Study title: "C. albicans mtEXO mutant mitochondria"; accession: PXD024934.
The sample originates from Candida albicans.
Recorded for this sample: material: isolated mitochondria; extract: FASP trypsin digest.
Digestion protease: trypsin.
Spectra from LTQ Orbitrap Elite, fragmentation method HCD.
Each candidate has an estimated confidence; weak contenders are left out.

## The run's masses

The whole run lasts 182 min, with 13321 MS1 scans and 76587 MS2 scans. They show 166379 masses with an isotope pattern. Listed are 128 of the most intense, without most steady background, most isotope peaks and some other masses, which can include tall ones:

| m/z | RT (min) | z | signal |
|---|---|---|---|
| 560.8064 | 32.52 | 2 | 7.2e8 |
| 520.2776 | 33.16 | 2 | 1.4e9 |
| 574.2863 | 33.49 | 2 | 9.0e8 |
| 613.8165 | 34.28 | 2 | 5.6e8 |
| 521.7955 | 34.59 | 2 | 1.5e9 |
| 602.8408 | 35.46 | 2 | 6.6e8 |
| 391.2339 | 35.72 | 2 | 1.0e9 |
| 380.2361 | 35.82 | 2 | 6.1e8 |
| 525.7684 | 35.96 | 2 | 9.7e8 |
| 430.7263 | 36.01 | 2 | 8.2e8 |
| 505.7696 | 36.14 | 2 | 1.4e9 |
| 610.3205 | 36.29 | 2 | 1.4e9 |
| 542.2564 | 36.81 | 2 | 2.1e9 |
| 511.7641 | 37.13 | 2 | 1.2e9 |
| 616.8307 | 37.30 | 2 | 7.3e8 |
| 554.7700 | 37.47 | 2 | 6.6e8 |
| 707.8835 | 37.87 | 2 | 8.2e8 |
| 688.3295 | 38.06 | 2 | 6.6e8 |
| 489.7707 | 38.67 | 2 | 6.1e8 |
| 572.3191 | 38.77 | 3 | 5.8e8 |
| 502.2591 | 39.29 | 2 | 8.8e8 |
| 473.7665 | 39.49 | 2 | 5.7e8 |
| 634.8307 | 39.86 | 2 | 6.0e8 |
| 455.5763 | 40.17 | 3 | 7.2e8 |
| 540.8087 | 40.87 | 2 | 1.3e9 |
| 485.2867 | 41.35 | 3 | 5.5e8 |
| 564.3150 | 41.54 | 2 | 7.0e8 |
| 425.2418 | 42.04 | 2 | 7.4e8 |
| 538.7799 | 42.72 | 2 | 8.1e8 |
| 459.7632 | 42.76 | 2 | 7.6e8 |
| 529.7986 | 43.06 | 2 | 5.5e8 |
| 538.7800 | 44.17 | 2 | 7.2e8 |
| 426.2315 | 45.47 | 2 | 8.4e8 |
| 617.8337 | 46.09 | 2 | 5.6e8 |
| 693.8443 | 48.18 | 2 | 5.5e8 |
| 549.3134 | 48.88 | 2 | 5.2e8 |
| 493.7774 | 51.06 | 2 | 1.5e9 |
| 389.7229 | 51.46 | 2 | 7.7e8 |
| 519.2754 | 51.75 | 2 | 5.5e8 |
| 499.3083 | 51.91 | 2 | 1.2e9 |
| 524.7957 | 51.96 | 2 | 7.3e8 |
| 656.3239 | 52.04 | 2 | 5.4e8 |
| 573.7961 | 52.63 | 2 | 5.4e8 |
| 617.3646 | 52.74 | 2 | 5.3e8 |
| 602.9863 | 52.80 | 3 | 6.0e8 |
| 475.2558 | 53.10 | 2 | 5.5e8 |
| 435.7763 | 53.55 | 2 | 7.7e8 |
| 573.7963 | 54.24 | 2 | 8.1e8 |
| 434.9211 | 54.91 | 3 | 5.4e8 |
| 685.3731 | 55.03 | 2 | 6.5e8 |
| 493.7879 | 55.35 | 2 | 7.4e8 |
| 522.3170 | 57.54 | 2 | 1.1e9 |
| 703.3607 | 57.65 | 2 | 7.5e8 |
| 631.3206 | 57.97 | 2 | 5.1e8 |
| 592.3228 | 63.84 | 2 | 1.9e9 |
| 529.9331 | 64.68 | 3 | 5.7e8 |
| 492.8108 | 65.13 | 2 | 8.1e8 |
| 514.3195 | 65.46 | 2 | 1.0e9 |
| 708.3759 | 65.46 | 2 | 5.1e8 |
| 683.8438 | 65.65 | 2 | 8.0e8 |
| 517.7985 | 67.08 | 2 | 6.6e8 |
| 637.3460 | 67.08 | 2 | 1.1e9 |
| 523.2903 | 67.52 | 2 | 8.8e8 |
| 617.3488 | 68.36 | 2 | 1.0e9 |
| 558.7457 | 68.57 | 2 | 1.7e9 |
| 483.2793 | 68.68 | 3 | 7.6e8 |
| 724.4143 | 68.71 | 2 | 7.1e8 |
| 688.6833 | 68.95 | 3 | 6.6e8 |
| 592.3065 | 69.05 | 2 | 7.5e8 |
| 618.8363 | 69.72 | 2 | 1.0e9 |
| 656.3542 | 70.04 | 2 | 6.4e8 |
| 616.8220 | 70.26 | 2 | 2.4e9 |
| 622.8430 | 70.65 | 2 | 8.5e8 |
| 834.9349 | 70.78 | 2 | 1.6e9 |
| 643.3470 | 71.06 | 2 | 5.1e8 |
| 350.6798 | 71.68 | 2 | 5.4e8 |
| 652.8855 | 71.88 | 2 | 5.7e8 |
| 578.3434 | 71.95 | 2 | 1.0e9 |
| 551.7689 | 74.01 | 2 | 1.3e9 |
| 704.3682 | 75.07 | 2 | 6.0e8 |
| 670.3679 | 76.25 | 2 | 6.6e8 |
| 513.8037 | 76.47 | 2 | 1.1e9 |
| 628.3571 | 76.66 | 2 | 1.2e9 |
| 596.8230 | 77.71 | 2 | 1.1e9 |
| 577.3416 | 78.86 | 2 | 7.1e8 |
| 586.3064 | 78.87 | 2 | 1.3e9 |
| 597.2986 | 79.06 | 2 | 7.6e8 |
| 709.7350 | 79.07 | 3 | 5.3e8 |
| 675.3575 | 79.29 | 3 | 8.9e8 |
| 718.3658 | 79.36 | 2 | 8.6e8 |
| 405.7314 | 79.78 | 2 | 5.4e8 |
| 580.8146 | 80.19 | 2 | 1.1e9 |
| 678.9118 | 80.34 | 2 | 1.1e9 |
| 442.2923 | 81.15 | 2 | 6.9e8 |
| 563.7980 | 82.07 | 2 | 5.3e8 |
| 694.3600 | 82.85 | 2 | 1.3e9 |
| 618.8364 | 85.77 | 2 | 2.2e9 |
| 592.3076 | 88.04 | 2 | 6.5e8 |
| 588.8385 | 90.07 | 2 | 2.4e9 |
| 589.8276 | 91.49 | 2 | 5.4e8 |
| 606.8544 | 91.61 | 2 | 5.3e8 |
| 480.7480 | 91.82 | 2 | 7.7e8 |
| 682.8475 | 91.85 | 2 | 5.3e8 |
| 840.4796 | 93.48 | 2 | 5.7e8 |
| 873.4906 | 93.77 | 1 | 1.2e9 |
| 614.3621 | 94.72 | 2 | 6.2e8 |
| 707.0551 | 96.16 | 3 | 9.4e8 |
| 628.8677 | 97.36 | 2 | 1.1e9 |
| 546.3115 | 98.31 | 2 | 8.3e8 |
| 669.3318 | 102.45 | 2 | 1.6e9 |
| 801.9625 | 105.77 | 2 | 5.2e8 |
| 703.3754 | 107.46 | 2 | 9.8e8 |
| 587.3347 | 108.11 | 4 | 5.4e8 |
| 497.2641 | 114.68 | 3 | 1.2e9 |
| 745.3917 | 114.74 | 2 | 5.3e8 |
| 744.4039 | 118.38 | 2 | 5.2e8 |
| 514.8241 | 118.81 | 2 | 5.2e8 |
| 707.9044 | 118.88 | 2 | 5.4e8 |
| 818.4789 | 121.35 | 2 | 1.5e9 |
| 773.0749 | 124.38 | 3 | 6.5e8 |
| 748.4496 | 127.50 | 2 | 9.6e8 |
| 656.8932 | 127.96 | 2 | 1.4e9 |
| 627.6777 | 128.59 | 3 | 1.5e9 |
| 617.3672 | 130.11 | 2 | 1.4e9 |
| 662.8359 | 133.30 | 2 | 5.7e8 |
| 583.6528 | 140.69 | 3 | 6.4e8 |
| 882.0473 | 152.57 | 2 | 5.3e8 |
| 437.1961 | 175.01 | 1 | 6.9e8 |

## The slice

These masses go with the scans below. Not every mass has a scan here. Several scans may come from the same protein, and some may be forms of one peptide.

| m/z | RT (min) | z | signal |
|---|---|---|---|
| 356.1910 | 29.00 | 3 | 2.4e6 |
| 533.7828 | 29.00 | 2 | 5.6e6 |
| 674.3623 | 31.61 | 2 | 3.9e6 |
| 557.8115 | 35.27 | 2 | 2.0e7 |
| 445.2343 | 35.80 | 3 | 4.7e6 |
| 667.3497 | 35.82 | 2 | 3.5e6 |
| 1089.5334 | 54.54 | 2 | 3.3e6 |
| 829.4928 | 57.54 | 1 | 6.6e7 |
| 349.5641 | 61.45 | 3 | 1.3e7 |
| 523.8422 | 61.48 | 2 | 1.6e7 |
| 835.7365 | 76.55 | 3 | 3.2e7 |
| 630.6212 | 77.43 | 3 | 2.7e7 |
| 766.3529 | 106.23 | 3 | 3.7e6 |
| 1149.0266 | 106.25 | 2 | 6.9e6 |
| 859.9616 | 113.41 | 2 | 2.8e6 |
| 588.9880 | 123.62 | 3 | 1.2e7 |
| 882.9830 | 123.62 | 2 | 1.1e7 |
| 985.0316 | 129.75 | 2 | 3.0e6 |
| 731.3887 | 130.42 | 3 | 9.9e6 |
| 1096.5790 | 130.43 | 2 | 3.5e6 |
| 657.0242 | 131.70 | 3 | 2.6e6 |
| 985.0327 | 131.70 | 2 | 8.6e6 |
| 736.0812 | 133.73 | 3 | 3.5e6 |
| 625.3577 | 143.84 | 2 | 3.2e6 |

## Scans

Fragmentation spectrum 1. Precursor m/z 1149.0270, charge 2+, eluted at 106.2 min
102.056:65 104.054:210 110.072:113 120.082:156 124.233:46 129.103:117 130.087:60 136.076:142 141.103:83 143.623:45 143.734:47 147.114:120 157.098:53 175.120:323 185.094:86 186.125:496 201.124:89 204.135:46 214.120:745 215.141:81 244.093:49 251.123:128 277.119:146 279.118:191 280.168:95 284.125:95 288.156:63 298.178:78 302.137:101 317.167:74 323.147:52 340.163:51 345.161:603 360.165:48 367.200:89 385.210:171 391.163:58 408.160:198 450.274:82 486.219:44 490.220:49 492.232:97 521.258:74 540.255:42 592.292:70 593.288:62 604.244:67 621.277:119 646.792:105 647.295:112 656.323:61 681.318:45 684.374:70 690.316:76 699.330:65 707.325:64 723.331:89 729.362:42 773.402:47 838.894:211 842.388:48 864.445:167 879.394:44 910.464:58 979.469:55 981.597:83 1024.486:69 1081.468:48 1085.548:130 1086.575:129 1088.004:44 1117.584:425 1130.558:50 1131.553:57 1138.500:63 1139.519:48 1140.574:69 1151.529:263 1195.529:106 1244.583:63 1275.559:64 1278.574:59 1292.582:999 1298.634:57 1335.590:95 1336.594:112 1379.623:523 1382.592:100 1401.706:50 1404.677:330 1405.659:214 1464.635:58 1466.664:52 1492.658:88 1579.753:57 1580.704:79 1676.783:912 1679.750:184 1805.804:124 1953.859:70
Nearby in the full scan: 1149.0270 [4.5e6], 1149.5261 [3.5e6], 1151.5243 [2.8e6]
Annotated peaks:
175.120 y1 +R
521.258 y4 +C(cam)SV
592.292 y5 +A
723.331 y6 +M
1081.468 y10
1138.500 y11 +G
1195.529 y12 +G
1292.582 y13 +P
646.792 y13^2
1379.623 y14 +S
690.316 y14^2
1579.753 y16 +SL
1676.783 y17 +P
838.894 y17^2
1805.804 y18 +E
214.120 b2 +NV
345.161 b3 +M
492.232 b4 +F
621.277 b5 +E
1275.559 y13-NH3
604.244 b5-NH3
186.125 a2
317.167 a3
157.098 internal PS-CO
185.094 internal PS
201.124 internal SL
251.123 internal MF-CO
277.119 internal FE
279.118 internal MF
280.168 internal PSL-H2O
284.125 internal ATE-H2O
288.156 internal SLS
298.178 internal PSL
302.137 internal ATE
340.163 internal PGGGA
385.210 internal PSLS
408.160 internal MFE
102.056 imm E
104.054 imm M
120.082 imm F
647.295 y13^2 iso1
Candidates, best first:
#1 NVMFEPSLSPGGGATEMAC(cam)SVR - 99%
Protein: T-complex protein 1 subunit gamma (CCT3, Q5AK16)

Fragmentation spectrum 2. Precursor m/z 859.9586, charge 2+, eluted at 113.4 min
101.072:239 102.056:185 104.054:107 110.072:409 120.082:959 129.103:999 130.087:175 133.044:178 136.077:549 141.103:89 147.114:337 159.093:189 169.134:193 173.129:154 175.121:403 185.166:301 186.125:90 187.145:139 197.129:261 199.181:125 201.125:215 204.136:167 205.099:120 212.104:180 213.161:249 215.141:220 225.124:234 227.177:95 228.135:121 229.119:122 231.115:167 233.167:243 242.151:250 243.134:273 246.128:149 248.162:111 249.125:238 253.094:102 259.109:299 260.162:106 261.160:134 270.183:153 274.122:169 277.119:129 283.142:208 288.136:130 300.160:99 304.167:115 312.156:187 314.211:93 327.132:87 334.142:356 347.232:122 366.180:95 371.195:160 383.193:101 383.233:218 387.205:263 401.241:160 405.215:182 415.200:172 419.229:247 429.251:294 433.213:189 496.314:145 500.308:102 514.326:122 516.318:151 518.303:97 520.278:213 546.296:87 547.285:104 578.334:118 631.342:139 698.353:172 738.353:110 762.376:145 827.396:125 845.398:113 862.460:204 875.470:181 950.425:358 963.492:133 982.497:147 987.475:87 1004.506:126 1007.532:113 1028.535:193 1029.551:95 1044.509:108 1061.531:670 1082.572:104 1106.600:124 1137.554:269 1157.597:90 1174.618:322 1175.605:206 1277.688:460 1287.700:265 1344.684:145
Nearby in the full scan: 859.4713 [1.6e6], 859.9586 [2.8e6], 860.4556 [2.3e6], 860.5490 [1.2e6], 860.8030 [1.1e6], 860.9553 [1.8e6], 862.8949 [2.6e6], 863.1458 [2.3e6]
Annotated peaks:
175.121 y1 +R
982.497 y8
1277.688 y11 +PVV
243.134 b2 +(ac)-SI
371.195 b3 +Q
225.124 b2-H2O
102.056 a1
215.141 a2
101.072 imm Q
136.077 imm Y
Candidates, best first:
#1 (ac)-SIQAPVVYLNTSTQR - 90%
Protein: T-complex protein 1 subunit gamma (CCT3, Q5AK16)
Likely also present: EFGVLLGELNQTNGTK (2+, m/z 860.46): y1 147.114, y2 248.162, b2 277.119, b3 334.142, y4 419.229, b4 433.213, y5 520.278, b5 546.296, y7 762.376, y9 1004.506, y10 1061.531, y12 1287.700

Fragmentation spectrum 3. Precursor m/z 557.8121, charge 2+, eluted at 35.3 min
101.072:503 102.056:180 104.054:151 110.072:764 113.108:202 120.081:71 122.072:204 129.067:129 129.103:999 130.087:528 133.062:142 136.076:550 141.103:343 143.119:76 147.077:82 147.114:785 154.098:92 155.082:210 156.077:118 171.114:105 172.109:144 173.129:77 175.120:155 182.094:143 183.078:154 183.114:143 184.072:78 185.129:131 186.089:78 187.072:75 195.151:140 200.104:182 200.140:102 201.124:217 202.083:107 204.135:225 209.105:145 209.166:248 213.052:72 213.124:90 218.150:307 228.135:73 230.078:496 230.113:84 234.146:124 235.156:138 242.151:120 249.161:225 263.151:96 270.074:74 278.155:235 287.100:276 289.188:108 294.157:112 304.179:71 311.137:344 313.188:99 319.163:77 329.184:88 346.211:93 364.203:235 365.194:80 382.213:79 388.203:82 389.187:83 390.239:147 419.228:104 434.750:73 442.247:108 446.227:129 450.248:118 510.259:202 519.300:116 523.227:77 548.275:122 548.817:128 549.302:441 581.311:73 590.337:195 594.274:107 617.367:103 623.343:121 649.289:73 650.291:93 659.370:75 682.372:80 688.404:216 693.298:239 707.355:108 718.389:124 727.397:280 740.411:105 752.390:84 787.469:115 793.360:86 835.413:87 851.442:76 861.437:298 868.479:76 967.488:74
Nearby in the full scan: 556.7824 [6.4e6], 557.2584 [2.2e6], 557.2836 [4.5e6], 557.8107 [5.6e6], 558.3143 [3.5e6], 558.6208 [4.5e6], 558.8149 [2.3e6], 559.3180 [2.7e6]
Annotated peaks:
147.114 y1 +K
218.150 y2 +A
289.188 y3 +A
390.239 y4 +T
617.367 y6 +NI
688.404 y7 +A
787.469 y8 +V
200.104 b2 +QA
129.103 y1-H2O
130.087 y1-NH3
200.140 y2-H2O
201.124 y2-NH3
182.094 b2-H2O
183.078 b2-NH3
311.137 b3-NH3
101.072 a1
172.109 a2
548.817 precursor-H2O^2
549.302 precursor-NH3^2
329.184 internal NIT
Candidates, best first:
#1 QAQVANITAAK - 90%
Protein: T-complex protein 1 subunit gamma (CCT3, Q5AK16)

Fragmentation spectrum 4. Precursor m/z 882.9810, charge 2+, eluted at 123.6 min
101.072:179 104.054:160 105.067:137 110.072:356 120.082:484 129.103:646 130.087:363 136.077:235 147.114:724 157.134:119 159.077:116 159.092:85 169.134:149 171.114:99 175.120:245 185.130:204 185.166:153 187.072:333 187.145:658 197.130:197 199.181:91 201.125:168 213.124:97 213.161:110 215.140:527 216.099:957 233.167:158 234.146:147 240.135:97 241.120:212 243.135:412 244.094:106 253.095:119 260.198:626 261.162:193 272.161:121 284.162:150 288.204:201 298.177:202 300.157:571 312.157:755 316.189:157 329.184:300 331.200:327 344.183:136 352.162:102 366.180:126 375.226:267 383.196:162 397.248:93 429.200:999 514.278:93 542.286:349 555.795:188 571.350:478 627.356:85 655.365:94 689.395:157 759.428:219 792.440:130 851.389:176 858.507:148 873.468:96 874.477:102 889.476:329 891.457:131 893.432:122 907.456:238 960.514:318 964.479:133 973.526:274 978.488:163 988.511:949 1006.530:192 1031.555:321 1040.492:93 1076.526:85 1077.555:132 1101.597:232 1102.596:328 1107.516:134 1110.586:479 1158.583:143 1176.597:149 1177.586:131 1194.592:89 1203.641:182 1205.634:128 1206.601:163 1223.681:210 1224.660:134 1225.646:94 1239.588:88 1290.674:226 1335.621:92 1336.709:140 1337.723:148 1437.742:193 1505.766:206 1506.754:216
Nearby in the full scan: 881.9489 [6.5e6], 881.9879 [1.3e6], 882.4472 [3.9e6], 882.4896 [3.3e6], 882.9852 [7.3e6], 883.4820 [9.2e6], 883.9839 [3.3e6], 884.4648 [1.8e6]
Annotated peaks:
147.114 y1 +K
260.198 y2 +I
375.226 y3 +D
571.350 y5 +PV
759.428 y7 +ST
858.507 y8 +V
973.526 y9 +D
1110.586 y10 +H
555.795 y10^2
1223.681 y11 +I
187.072 b2 +DA
300.157 b3 +L
429.200 b4 +E
542.286 b5 +I
655.365 b6 +I
907.456 b8 +HD
1006.530 b9 +V
1505.766 b14
129.103 y1-H2O
130.087 y1-NH3
988.511 b9-H2O
1176.597 b11-H2O
159.077 a2
272.161 a3
298.177 internal TPV
312.157 internal PVD
352.162 internal HDV
366.180 internal IHD
110.072 imm H
Candidates, best first:
#1 DALEIIHDVSTPVDIK - 99%
Protein: T-complex protein 1 subunit gamma (CCT3, Q5AK16)

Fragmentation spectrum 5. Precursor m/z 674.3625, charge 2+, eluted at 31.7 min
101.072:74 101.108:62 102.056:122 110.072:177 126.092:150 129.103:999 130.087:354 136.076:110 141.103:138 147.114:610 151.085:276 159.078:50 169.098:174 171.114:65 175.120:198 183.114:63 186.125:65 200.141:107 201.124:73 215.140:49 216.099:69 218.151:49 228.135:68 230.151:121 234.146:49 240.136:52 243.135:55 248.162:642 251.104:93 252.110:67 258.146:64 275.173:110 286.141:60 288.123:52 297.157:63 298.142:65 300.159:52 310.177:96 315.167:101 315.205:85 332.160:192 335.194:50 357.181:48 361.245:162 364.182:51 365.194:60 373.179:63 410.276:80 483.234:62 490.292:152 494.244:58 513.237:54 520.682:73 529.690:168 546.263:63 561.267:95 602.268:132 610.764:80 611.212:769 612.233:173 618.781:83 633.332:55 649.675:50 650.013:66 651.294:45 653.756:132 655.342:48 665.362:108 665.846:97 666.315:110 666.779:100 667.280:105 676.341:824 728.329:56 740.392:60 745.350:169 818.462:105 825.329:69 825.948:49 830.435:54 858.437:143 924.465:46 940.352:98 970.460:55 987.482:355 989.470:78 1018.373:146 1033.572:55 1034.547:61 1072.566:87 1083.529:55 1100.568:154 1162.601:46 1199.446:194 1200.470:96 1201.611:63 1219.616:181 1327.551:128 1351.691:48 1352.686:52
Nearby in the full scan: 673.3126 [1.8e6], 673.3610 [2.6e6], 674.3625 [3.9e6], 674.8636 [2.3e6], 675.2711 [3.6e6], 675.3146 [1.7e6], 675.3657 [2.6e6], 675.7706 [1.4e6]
Annotated peaks:
147.114 y1 +K
248.162 y2 +T
361.245 y3 +I
490.292 y4 +E
818.462 y7 +TNI
1162.601 y10 +ESQ
1219.616 y11 +G
186.125 b2 +KG
315.167 b3 +E
745.350 b7
373.179 b7^2
858.437 b8 +I
987.482 b9 +E
494.244 b9^2
1100.568 b10 +I
1201.611 b11 +T
129.103 y1-H2O
130.087 y1-NH3
230.151 y2-H2O
169.098 b2-NH3
297.157 b3-H2O
298.142 b3-NH3
513.237 b5-NH3
728.329 b7-NH3
970.460 b9-NH3
1083.529 b10-NH3
101.108 a1
1072.566 a10
665.362 precursor-H2O^2
665.846 precursor-NH3^2
357.181 internal NIE
101.072 imm Q
102.056 imm E
Candidates, best first:
#1 KGESQTNIEITK - 99%
Protein: T-complex protein 1 subunit gamma (CCT3, Q5AK16)

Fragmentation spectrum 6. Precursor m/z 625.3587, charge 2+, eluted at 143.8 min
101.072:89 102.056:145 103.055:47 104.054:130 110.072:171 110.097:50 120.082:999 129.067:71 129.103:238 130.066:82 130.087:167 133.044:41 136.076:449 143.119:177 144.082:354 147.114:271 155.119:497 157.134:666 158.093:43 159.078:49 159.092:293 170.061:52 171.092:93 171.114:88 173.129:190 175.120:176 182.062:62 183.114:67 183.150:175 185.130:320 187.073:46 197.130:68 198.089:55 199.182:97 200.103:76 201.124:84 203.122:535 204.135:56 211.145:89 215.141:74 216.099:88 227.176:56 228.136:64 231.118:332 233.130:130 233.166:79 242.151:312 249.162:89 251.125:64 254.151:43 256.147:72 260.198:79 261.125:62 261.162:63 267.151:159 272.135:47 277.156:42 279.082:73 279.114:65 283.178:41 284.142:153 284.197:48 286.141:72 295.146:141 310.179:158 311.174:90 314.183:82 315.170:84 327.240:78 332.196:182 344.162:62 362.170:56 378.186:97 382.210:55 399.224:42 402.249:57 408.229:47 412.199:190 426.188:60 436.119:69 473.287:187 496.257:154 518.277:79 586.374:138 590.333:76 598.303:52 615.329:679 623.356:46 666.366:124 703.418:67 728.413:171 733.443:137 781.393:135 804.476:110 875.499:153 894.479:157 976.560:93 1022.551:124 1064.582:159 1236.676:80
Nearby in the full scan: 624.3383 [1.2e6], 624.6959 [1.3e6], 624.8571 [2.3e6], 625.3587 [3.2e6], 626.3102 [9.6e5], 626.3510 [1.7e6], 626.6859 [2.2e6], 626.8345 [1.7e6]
Annotated peaks:
147.114 y1 +K
310.179 y2 +Y
496.257 y3 +W
666.366 y5 +GL
781.393 y6 +D
894.479 y7 +L
1064.582 y9 +GL
185.130 b2 +AL
242.151 b3 +G
129.103 y1-H2O
130.087 y1-NH3
157.134 a2
284.197 internal LGL
286.141 internal LDG
399.224 internal GLLD
136.076 imm Y
159.092 imm W
Candidates, best first:
#1 ALGLLDGLWYK isolated at M+1 - 99%
Protein: Replication factor C subunit 4 (RFC4, A0A1D8PU93)

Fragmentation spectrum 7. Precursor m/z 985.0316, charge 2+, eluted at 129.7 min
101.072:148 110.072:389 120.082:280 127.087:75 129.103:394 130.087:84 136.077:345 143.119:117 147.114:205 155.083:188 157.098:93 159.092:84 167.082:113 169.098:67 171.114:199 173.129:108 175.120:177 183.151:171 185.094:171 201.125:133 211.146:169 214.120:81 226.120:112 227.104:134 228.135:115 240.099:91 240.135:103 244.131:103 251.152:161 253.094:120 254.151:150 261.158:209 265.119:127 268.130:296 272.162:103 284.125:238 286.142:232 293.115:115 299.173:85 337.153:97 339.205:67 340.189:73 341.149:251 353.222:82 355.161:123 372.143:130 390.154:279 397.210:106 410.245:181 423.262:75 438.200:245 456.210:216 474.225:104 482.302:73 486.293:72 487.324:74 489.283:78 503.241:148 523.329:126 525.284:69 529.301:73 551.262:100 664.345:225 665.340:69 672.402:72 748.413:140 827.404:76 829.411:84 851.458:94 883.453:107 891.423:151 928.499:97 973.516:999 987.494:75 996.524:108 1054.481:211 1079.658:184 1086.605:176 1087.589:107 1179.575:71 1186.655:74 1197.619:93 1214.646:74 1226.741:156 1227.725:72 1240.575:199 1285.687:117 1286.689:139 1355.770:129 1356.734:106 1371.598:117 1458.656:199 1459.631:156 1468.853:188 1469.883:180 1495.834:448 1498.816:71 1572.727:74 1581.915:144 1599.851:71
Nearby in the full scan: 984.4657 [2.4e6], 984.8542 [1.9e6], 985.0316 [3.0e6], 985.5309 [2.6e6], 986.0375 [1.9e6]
Annotated peaks:
147.114 y1 +K
261.158 y2 +N
487.324 y4 +LL
851.458 y16^2
928.499 y18^2 +PG
211.146 b2 +IP
1197.619 b12
129.103 y1-H2O
130.087 y1-NH3
244.131 y2-NH3
1498.816 y14-NH3
183.151 a2
Candidates, best first:
#1 IPGGEVTDSEVLDGILLNK - 90%
Protein: T-complex protein 1 subunit gamma (CCT3, Q5AK16)

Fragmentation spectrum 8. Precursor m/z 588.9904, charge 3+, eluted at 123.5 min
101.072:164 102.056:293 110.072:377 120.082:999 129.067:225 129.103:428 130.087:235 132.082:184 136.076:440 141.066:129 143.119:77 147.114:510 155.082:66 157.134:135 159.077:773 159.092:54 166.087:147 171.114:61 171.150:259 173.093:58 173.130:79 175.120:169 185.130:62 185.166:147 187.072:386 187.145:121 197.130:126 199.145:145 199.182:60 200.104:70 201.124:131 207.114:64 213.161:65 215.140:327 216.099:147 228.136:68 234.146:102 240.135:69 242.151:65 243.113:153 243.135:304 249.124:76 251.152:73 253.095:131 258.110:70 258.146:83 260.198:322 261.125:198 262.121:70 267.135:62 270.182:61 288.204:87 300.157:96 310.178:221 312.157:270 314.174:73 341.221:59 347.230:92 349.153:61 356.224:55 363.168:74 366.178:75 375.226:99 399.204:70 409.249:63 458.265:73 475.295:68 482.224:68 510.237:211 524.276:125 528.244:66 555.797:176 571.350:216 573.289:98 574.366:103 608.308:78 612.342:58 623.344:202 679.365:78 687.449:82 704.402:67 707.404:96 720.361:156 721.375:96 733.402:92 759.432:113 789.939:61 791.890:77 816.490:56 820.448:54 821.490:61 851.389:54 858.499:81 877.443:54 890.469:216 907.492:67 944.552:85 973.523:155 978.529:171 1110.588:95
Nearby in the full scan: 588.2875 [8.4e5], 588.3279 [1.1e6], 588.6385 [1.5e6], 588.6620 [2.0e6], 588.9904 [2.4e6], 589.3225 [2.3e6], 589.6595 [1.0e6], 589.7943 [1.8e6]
Same neutral mass as scan 4, in a different charge state and at about the same time. The peaks in common include scan 4's y2, y3, y5, y7, y8, y9, y10 and y10^2.
Annotated peaks:
147.114 y1 +K
260.198 y2 +I
375.226 y3 +D
571.350 y5 +PV
759.432 y7 +ST
858.499 y8 +V
973.523 y9 +D
1110.588 y10 +H
555.797 y10^2
612.342 y11^2 +I
733.402 y13^2 +EI
789.939 y14^2 +L
187.072 b2 +DA
300.157 b3 +L
129.103 y1-H2O
130.087 y1-NH3
524.276 b5-H2O
159.077 a2
312.157 internal PVD
314.174 internal ALE
366.178 internal IHD
102.056 imm E
110.072 imm H
Candidates, best first:
#1 DALEIIHDVSTPVDIK - 90%
Protein: T-complex protein 1 subunit gamma (CCT3, Q5AK16)
Likely also present: KESLDFVGAELVQLSK (3+, m/z 588.33): y2 234.146, b2 258.146, y3 347.230, b4 458.265, b5 573.289, y6 687.449, b6 720.361, y7 816.490, y9 944.552

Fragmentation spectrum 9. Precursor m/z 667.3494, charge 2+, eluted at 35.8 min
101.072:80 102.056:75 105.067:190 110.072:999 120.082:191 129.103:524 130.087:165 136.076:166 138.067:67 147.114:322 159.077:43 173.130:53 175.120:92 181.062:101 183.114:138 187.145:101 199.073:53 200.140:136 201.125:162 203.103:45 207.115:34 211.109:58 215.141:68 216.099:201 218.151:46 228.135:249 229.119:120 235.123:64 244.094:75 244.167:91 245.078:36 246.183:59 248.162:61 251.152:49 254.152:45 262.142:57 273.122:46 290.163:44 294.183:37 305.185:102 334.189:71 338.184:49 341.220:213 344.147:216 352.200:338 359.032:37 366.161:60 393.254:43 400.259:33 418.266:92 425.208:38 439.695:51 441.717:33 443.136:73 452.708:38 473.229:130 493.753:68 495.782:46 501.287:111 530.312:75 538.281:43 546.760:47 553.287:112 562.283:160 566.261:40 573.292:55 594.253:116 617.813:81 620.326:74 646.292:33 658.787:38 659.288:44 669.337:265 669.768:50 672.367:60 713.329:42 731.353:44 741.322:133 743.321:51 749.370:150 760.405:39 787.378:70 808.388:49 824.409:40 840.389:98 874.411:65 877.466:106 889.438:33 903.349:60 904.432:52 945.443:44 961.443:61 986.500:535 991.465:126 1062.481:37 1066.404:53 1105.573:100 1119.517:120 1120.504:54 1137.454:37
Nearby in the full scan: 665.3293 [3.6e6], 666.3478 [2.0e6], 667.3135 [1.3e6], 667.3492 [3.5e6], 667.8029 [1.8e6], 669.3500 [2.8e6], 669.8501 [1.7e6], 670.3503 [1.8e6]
Annotated peaks:
147.114 y1 +K
248.162 y2 +T
305.185 y3 +G
418.266 y4 +I
620.326 y6 +SD
749.370 y7 +E
877.466 y8 +K
495.782 y9^2 +L
1105.573 y10 +D
553.287 y10^2
617.813 y11^2 +E
229.119 b2 +VE
344.147 b3 +D
129.103 y1-H2O
130.087 y1-NH3
400.259 y4-H2O
731.353 y7-H2O
211.109 b2-H2O
201.125 a2
102.056 imm E
Candidates, best first:
#1 VEDLKESDIGTK - 99%
Protein: T-complex protein 1 subunit gamma (CCT3, Q5AK16)

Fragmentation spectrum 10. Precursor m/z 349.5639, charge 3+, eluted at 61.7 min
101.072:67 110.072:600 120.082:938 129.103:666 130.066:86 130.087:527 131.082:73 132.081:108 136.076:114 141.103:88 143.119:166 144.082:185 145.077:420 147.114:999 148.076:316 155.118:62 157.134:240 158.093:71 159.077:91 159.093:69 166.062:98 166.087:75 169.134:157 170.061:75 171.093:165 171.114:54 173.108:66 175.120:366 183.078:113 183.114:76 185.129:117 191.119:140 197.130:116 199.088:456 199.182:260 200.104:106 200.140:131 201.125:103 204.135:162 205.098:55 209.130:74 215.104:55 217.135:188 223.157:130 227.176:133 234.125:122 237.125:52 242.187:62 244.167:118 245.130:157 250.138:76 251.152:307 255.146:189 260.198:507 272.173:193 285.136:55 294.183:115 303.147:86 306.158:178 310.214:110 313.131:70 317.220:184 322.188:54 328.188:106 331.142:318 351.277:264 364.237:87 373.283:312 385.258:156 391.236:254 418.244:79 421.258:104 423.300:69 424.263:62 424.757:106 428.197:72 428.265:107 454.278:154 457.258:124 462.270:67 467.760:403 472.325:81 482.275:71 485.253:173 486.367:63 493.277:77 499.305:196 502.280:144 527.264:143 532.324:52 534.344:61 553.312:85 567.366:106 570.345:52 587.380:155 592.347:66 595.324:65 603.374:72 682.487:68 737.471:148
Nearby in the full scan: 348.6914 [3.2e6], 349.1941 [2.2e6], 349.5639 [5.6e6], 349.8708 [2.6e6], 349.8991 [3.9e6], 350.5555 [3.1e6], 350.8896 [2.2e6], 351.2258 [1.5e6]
Annotated peaks:
147.114 y1 +K
260.198 y2 +I
373.283 y3 +I
486.367 y4 +I
682.487 y6 +PV
129.103 y1-H2O
130.087 y1-NH3
242.187 y2-H2O
200.140 a2
110.072 imm H
Candidates, best first:
#1 NIHPVIIIK - 99%
Protein: T-complex protein 1 subunit gamma (CCT3, Q5AK16)

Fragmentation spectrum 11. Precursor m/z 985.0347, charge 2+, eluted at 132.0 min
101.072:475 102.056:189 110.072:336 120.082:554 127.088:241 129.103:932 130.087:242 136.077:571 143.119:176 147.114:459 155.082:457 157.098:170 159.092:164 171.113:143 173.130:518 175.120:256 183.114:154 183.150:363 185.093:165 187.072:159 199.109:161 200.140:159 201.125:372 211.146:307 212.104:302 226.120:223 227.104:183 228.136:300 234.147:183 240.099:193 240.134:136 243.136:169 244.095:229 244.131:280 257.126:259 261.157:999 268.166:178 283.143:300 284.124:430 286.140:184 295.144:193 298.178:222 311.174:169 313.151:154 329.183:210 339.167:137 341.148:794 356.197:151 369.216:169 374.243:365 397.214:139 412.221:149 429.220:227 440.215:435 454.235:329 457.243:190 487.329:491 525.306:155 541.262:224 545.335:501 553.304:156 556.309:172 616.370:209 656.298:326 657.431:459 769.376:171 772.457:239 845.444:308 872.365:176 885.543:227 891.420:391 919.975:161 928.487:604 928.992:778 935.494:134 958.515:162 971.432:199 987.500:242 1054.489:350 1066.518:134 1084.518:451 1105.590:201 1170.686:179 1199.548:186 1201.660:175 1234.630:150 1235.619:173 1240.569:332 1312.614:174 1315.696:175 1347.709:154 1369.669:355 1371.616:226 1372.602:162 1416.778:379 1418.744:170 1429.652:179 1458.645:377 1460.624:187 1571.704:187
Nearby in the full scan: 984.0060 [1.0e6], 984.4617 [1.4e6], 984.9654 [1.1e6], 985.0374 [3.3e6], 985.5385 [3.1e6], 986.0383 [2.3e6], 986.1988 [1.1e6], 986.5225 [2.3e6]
The same precursor as scan 7, but 2 min later. Shared peaks include that scan's b2, y1, y2, y4 and y18^2.
Annotated peaks:
147.114 y1 +K
261.157 y2 +N
374.243 y3 +L
487.329 y4 +L
657.431 y6 +GI
772.457 y7 +D
885.543 y8 +L
1315.696 y12
1416.778 y13 +T
928.487 y18^2
211.146 b2 +IP
268.166 b3 +G
454.235 b5 +GE
553.304 b6 +V
769.376 b8 +TD
1084.518 b11 +SEV
1312.614 b13 +LD
1369.669 b14 +G
129.103 y1-H2O
130.087 y1-NH3
244.131 y2-NH3
919.975 y18-NH3^2
1066.518 b11-H2O
183.150 a2
525.306 a6
212.104 internal PGG
244.095 internal GGE
286.140 internal GEV
341.148 internal PGGE
440.215 internal PGGEV
541.262 internal PGGEVT
102.056 imm E
928.992 y18^2 iso1
Candidates, best first:
#1 IPGGEVTDSEVLDGILLNK - 99%
Protein: T-complex protein 1 subunit gamma (CCT3, Q5AK16)

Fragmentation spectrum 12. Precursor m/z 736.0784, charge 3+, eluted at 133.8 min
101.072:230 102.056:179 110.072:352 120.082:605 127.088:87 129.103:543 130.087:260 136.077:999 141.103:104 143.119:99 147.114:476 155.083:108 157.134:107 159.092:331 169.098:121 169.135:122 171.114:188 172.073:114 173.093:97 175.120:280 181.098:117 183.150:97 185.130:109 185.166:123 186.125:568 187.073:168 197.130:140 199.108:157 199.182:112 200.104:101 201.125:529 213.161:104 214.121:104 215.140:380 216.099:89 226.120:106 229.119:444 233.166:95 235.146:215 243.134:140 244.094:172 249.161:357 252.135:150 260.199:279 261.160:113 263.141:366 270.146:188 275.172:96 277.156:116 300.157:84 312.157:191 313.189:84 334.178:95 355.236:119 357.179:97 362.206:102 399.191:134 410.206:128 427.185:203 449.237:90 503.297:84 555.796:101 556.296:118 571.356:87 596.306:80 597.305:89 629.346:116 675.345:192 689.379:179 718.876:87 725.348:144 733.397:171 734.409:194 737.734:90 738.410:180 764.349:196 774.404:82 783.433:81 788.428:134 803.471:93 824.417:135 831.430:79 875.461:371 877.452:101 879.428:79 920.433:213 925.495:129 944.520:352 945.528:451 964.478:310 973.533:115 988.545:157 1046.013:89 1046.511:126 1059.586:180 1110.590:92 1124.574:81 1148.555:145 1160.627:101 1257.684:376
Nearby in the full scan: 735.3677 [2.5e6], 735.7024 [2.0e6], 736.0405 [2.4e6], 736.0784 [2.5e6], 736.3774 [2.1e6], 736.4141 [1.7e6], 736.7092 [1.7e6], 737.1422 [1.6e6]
Annotated peaks:
147.114 y1 +K
260.199 y2 +I
571.356 y5 +PVD
973.533 y9
1110.590 y10 +H
555.796 y10^2
733.397 y13^2 +EII
200.104 b2 +QA
313.189 b3 +L
129.103 y1-H2O
130.087 y1-NH3
270.146 b5-NH3^2
362.206 b7-NH3^2
101.072 a1
102.056 imm E
110.072 imm H
556.296 y10^2 iso1
Candidates, best first:
#1 QALKDALEIIHDVSTPVDIK isolated at M+1 - 35%
Protein: T-complex protein 1 subunit gamma (CCT3, Q5AK16), if the peptide is right

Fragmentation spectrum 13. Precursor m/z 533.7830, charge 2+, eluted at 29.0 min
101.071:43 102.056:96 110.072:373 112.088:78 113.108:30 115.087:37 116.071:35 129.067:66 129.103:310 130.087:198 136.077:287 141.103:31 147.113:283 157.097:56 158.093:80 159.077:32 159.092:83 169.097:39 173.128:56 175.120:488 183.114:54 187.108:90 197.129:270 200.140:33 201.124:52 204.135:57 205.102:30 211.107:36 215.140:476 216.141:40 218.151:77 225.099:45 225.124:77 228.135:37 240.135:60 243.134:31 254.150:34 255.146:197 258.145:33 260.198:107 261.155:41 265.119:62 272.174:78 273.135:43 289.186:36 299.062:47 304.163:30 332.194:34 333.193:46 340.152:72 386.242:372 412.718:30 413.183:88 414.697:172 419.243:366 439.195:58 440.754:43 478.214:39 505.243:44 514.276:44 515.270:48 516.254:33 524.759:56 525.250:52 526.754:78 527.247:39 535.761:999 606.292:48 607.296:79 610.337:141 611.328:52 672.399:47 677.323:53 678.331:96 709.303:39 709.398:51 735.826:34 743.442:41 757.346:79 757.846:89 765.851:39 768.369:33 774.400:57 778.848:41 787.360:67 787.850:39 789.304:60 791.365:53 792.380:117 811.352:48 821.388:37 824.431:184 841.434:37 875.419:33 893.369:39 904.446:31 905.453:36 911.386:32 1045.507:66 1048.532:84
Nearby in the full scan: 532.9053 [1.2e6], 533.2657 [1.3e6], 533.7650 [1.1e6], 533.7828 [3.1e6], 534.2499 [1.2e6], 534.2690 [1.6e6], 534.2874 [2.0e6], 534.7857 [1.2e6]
Annotated peaks:
147.113 y1 +K
218.151 y2 +A
289.186 y3 +A
386.242 y4 +P
610.337 y6 +SH
709.398 y7 +V
824.431 y8 +D
412.718 y8^2
243.134 b2 +EI
129.103 y1-H2O
130.087 y1-NH3
200.140 y2-H2O
201.124 y2-NH3
225.124 b2-H2O
340.152 b3-H2O
102.056 a1
215.140 a2
240.135 internal PAA
439.195 internal DVSH
110.072 imm H
Candidates, best first:
#1 EIDVSHPAAK - 99%
Protein: T-complex protein 1 subunit gamma (CCT3, Q5AK16)

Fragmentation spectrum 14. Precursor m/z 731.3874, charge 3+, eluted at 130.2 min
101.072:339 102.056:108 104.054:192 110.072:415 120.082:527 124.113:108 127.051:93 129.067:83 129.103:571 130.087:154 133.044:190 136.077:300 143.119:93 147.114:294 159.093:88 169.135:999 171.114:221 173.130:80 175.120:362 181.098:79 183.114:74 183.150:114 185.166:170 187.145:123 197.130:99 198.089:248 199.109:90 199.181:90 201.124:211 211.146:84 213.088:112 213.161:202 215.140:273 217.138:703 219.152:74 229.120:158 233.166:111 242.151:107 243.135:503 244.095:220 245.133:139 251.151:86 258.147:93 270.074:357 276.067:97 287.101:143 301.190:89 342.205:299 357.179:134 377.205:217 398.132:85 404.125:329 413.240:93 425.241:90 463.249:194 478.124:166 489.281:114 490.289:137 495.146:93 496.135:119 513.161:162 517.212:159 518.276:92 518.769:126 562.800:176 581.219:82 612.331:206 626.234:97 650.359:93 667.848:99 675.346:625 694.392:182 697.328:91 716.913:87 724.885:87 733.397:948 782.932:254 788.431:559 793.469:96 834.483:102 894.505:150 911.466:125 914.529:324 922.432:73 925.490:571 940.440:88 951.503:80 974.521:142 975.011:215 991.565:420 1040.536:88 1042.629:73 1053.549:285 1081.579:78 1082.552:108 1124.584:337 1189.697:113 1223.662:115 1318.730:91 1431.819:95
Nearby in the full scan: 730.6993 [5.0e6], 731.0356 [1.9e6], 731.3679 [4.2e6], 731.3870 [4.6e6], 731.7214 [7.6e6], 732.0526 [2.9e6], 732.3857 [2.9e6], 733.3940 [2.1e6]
Annotated peaks:
147.114 y1 +K
377.205 y3 +TE
490.289 y4 +I
914.529 y8
1042.629 y9 +K
1189.697 y10 +F
1318.730 y11 +E
1431.819 y12 +L
894.505 y15^2 +DQI
974.521 y16^2 +C(cam)
245.133 b2 +LM
129.103 y1-H2O
130.087 y1-NH3
258.147 y2-H2O
217.138 a2
101.072 imm Q
102.056 imm E
104.054 imm M
120.082 imm F
133.044 imm C(cam)
Candidates, best first:
#1 LMC(cam)DQILEFKPDLVITEK - 99%
Protein: T-complex protein 1 subunit gamma (CCT3, Q5AK16)

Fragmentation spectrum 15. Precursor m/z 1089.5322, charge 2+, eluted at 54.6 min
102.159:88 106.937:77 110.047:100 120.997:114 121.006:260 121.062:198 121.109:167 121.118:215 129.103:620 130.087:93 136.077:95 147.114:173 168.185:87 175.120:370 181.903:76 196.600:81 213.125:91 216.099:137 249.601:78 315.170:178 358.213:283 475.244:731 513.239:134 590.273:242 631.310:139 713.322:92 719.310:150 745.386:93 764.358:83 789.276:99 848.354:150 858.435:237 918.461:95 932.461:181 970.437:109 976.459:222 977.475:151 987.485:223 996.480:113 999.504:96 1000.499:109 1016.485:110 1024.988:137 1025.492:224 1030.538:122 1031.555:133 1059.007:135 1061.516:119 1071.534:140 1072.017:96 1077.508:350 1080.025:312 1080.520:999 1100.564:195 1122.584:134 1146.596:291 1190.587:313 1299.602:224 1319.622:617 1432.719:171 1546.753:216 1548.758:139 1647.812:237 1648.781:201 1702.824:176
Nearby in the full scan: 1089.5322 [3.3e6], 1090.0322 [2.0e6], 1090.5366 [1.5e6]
Annotated peaks:
175.120 y1 +R
475.244 y3 +WN
590.273 y4 +D
719.310 y5 +E
848.354 y6 +E
976.459 y7 +K
1077.508 y8 +T
1190.587 y9 +I
1319.622 y10 +E
1432.719 y11 +I
1546.753 y12 +N
1647.812 y13 +T
996.480 y16^2 +ESQ
1024.988 y17^2 +G
315.170 b3 +KGE
631.310 b6 +SQT
858.435 b8 +NI
987.485 b9 +E
1100.564 b10 +I
1702.824 b15
1016.485 y17-NH3^2
513.239 b5-NH3
970.437 b9-NH3
1080.025 precursor-H2O^2
1080.520 precursor-NH3^2
216.099 internal SQ
1025.492 y17^2 iso1
Candidates, best first:
#1 KGESQTNIEITKEEDWNR isolated at M+1 - 99%
Protein: T-complex protein 1 subunit gamma (CCT3, Q5AK16)

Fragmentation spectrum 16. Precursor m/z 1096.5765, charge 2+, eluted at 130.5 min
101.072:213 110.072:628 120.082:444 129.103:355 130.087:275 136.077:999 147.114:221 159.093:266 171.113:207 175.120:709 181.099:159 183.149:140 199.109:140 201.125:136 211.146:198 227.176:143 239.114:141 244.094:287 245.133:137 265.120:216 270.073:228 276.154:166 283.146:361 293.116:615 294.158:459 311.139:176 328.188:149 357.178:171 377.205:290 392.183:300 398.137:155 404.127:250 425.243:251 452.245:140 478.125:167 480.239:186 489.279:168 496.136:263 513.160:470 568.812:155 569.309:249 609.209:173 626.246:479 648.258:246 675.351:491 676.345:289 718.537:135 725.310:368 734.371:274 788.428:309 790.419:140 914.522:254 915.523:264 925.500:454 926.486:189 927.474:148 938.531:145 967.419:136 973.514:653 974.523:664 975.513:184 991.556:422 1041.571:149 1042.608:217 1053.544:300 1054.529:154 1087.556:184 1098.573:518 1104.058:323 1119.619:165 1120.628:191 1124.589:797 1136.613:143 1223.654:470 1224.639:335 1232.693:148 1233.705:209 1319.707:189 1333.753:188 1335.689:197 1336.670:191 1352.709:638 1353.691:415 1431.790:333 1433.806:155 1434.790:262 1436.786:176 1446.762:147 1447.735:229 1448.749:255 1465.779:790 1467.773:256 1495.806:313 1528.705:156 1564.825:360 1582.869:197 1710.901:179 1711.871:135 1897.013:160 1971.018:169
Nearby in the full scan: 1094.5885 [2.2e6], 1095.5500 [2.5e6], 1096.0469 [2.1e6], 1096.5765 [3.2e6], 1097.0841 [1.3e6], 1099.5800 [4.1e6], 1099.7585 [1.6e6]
The same neutral mass as scan 14, in a different charge state and at about the same time. Shared peaks include that scan's b2, y1, y3, y8, y9, y12 and y16^2.
Annotated peaks:
147.114 y1 +K
276.154 y2 +E
377.205 y3 +T
914.522 y8
1042.608 y9 +K
1431.790 y12 +LEF
974.523 y16^2
245.133 b2 +LM
648.258 b5 +C(cam)DQ
129.103 y1-H2O
130.087 y1-NH3
1087.556 precursor-H2O^2
101.072 imm Q
120.082 imm F
915.523 y8 iso1
Candidates, best first:
#1 LMC(cam)DQILEFKPDLVITEK - 90%
Protein: T-complex protein 1 subunit gamma (CCT3, Q5AK16)

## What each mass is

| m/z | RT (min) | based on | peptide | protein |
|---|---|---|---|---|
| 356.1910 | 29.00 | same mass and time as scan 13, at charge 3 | EIDVSHPAAK | CCT3 |
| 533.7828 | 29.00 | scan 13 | EIDVSHPAAK | CCT3 |
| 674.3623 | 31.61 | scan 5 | KGESQTNIEITK | CCT3 |
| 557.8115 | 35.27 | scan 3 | QAQVANITAAK | CCT3 |
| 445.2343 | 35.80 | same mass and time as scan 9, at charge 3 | VEDLKESDIGTK | CCT3 |
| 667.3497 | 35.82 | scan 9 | VEDLKESDIGTK | CCT3 |
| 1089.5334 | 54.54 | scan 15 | KGESQTNIEITKEEDWNR isolated at M+1 | CCT3 |
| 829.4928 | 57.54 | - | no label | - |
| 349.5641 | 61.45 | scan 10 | NIHPVIIIK | CCT3 |
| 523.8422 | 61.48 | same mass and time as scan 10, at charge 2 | NIHPVIIIK | CCT3 |
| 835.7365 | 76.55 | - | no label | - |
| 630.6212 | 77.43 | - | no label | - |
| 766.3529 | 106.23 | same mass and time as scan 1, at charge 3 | NVMFEPSLSPGGGATEMAC(cam)SVR | CCT3 |
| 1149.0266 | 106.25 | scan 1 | NVMFEPSLSPGGGATEMAC(cam)SVR | CCT3 |
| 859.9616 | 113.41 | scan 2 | (ac)-SIQAPVVYLNTSTQR | CCT3 |
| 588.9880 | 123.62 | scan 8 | DALEIIHDVSTPVDIK | CCT3 |
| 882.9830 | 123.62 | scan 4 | DALEIIHDVSTPVDIK | CCT3 |
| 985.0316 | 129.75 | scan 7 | IPGGEVTDSEVLDGILLNK | CCT3 |
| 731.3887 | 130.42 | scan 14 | LMC(cam)DQILEFKPDLVITEK | CCT3 |
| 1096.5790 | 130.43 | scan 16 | LMC(cam)DQILEFKPDLVITEK | CCT3 |
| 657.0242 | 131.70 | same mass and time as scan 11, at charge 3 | IPGGEVTDSEVLDGILLNK | CCT3 |
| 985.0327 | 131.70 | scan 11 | IPGGEVTDSEVLDGILLNK | CCT3 |
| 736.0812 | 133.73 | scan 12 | QALKDALEIIHDVSTPVDIK isolated at M+1 (only a guess) | CCT3, if the peptide is right |
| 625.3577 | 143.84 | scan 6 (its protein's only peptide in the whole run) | ALGLLDGLWYK isolated at M+1 | RFC4 (rests on one peptide) |

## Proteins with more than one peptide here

- Scans 1, 2, 3, 4, 5, 7, 8, 9, 10, 11, 13, 14, 15 and 16: 11 peptides of T-complex protein 1 subunit gamma (CCT3, Q5AK16). These scans cover residues 2-16, 21-31, 69-78, 116-124, 132-147, 204-222, 249-266, 277-294, 335-346 and 400-421 of its 529 residues. Scan 12 may belong here too.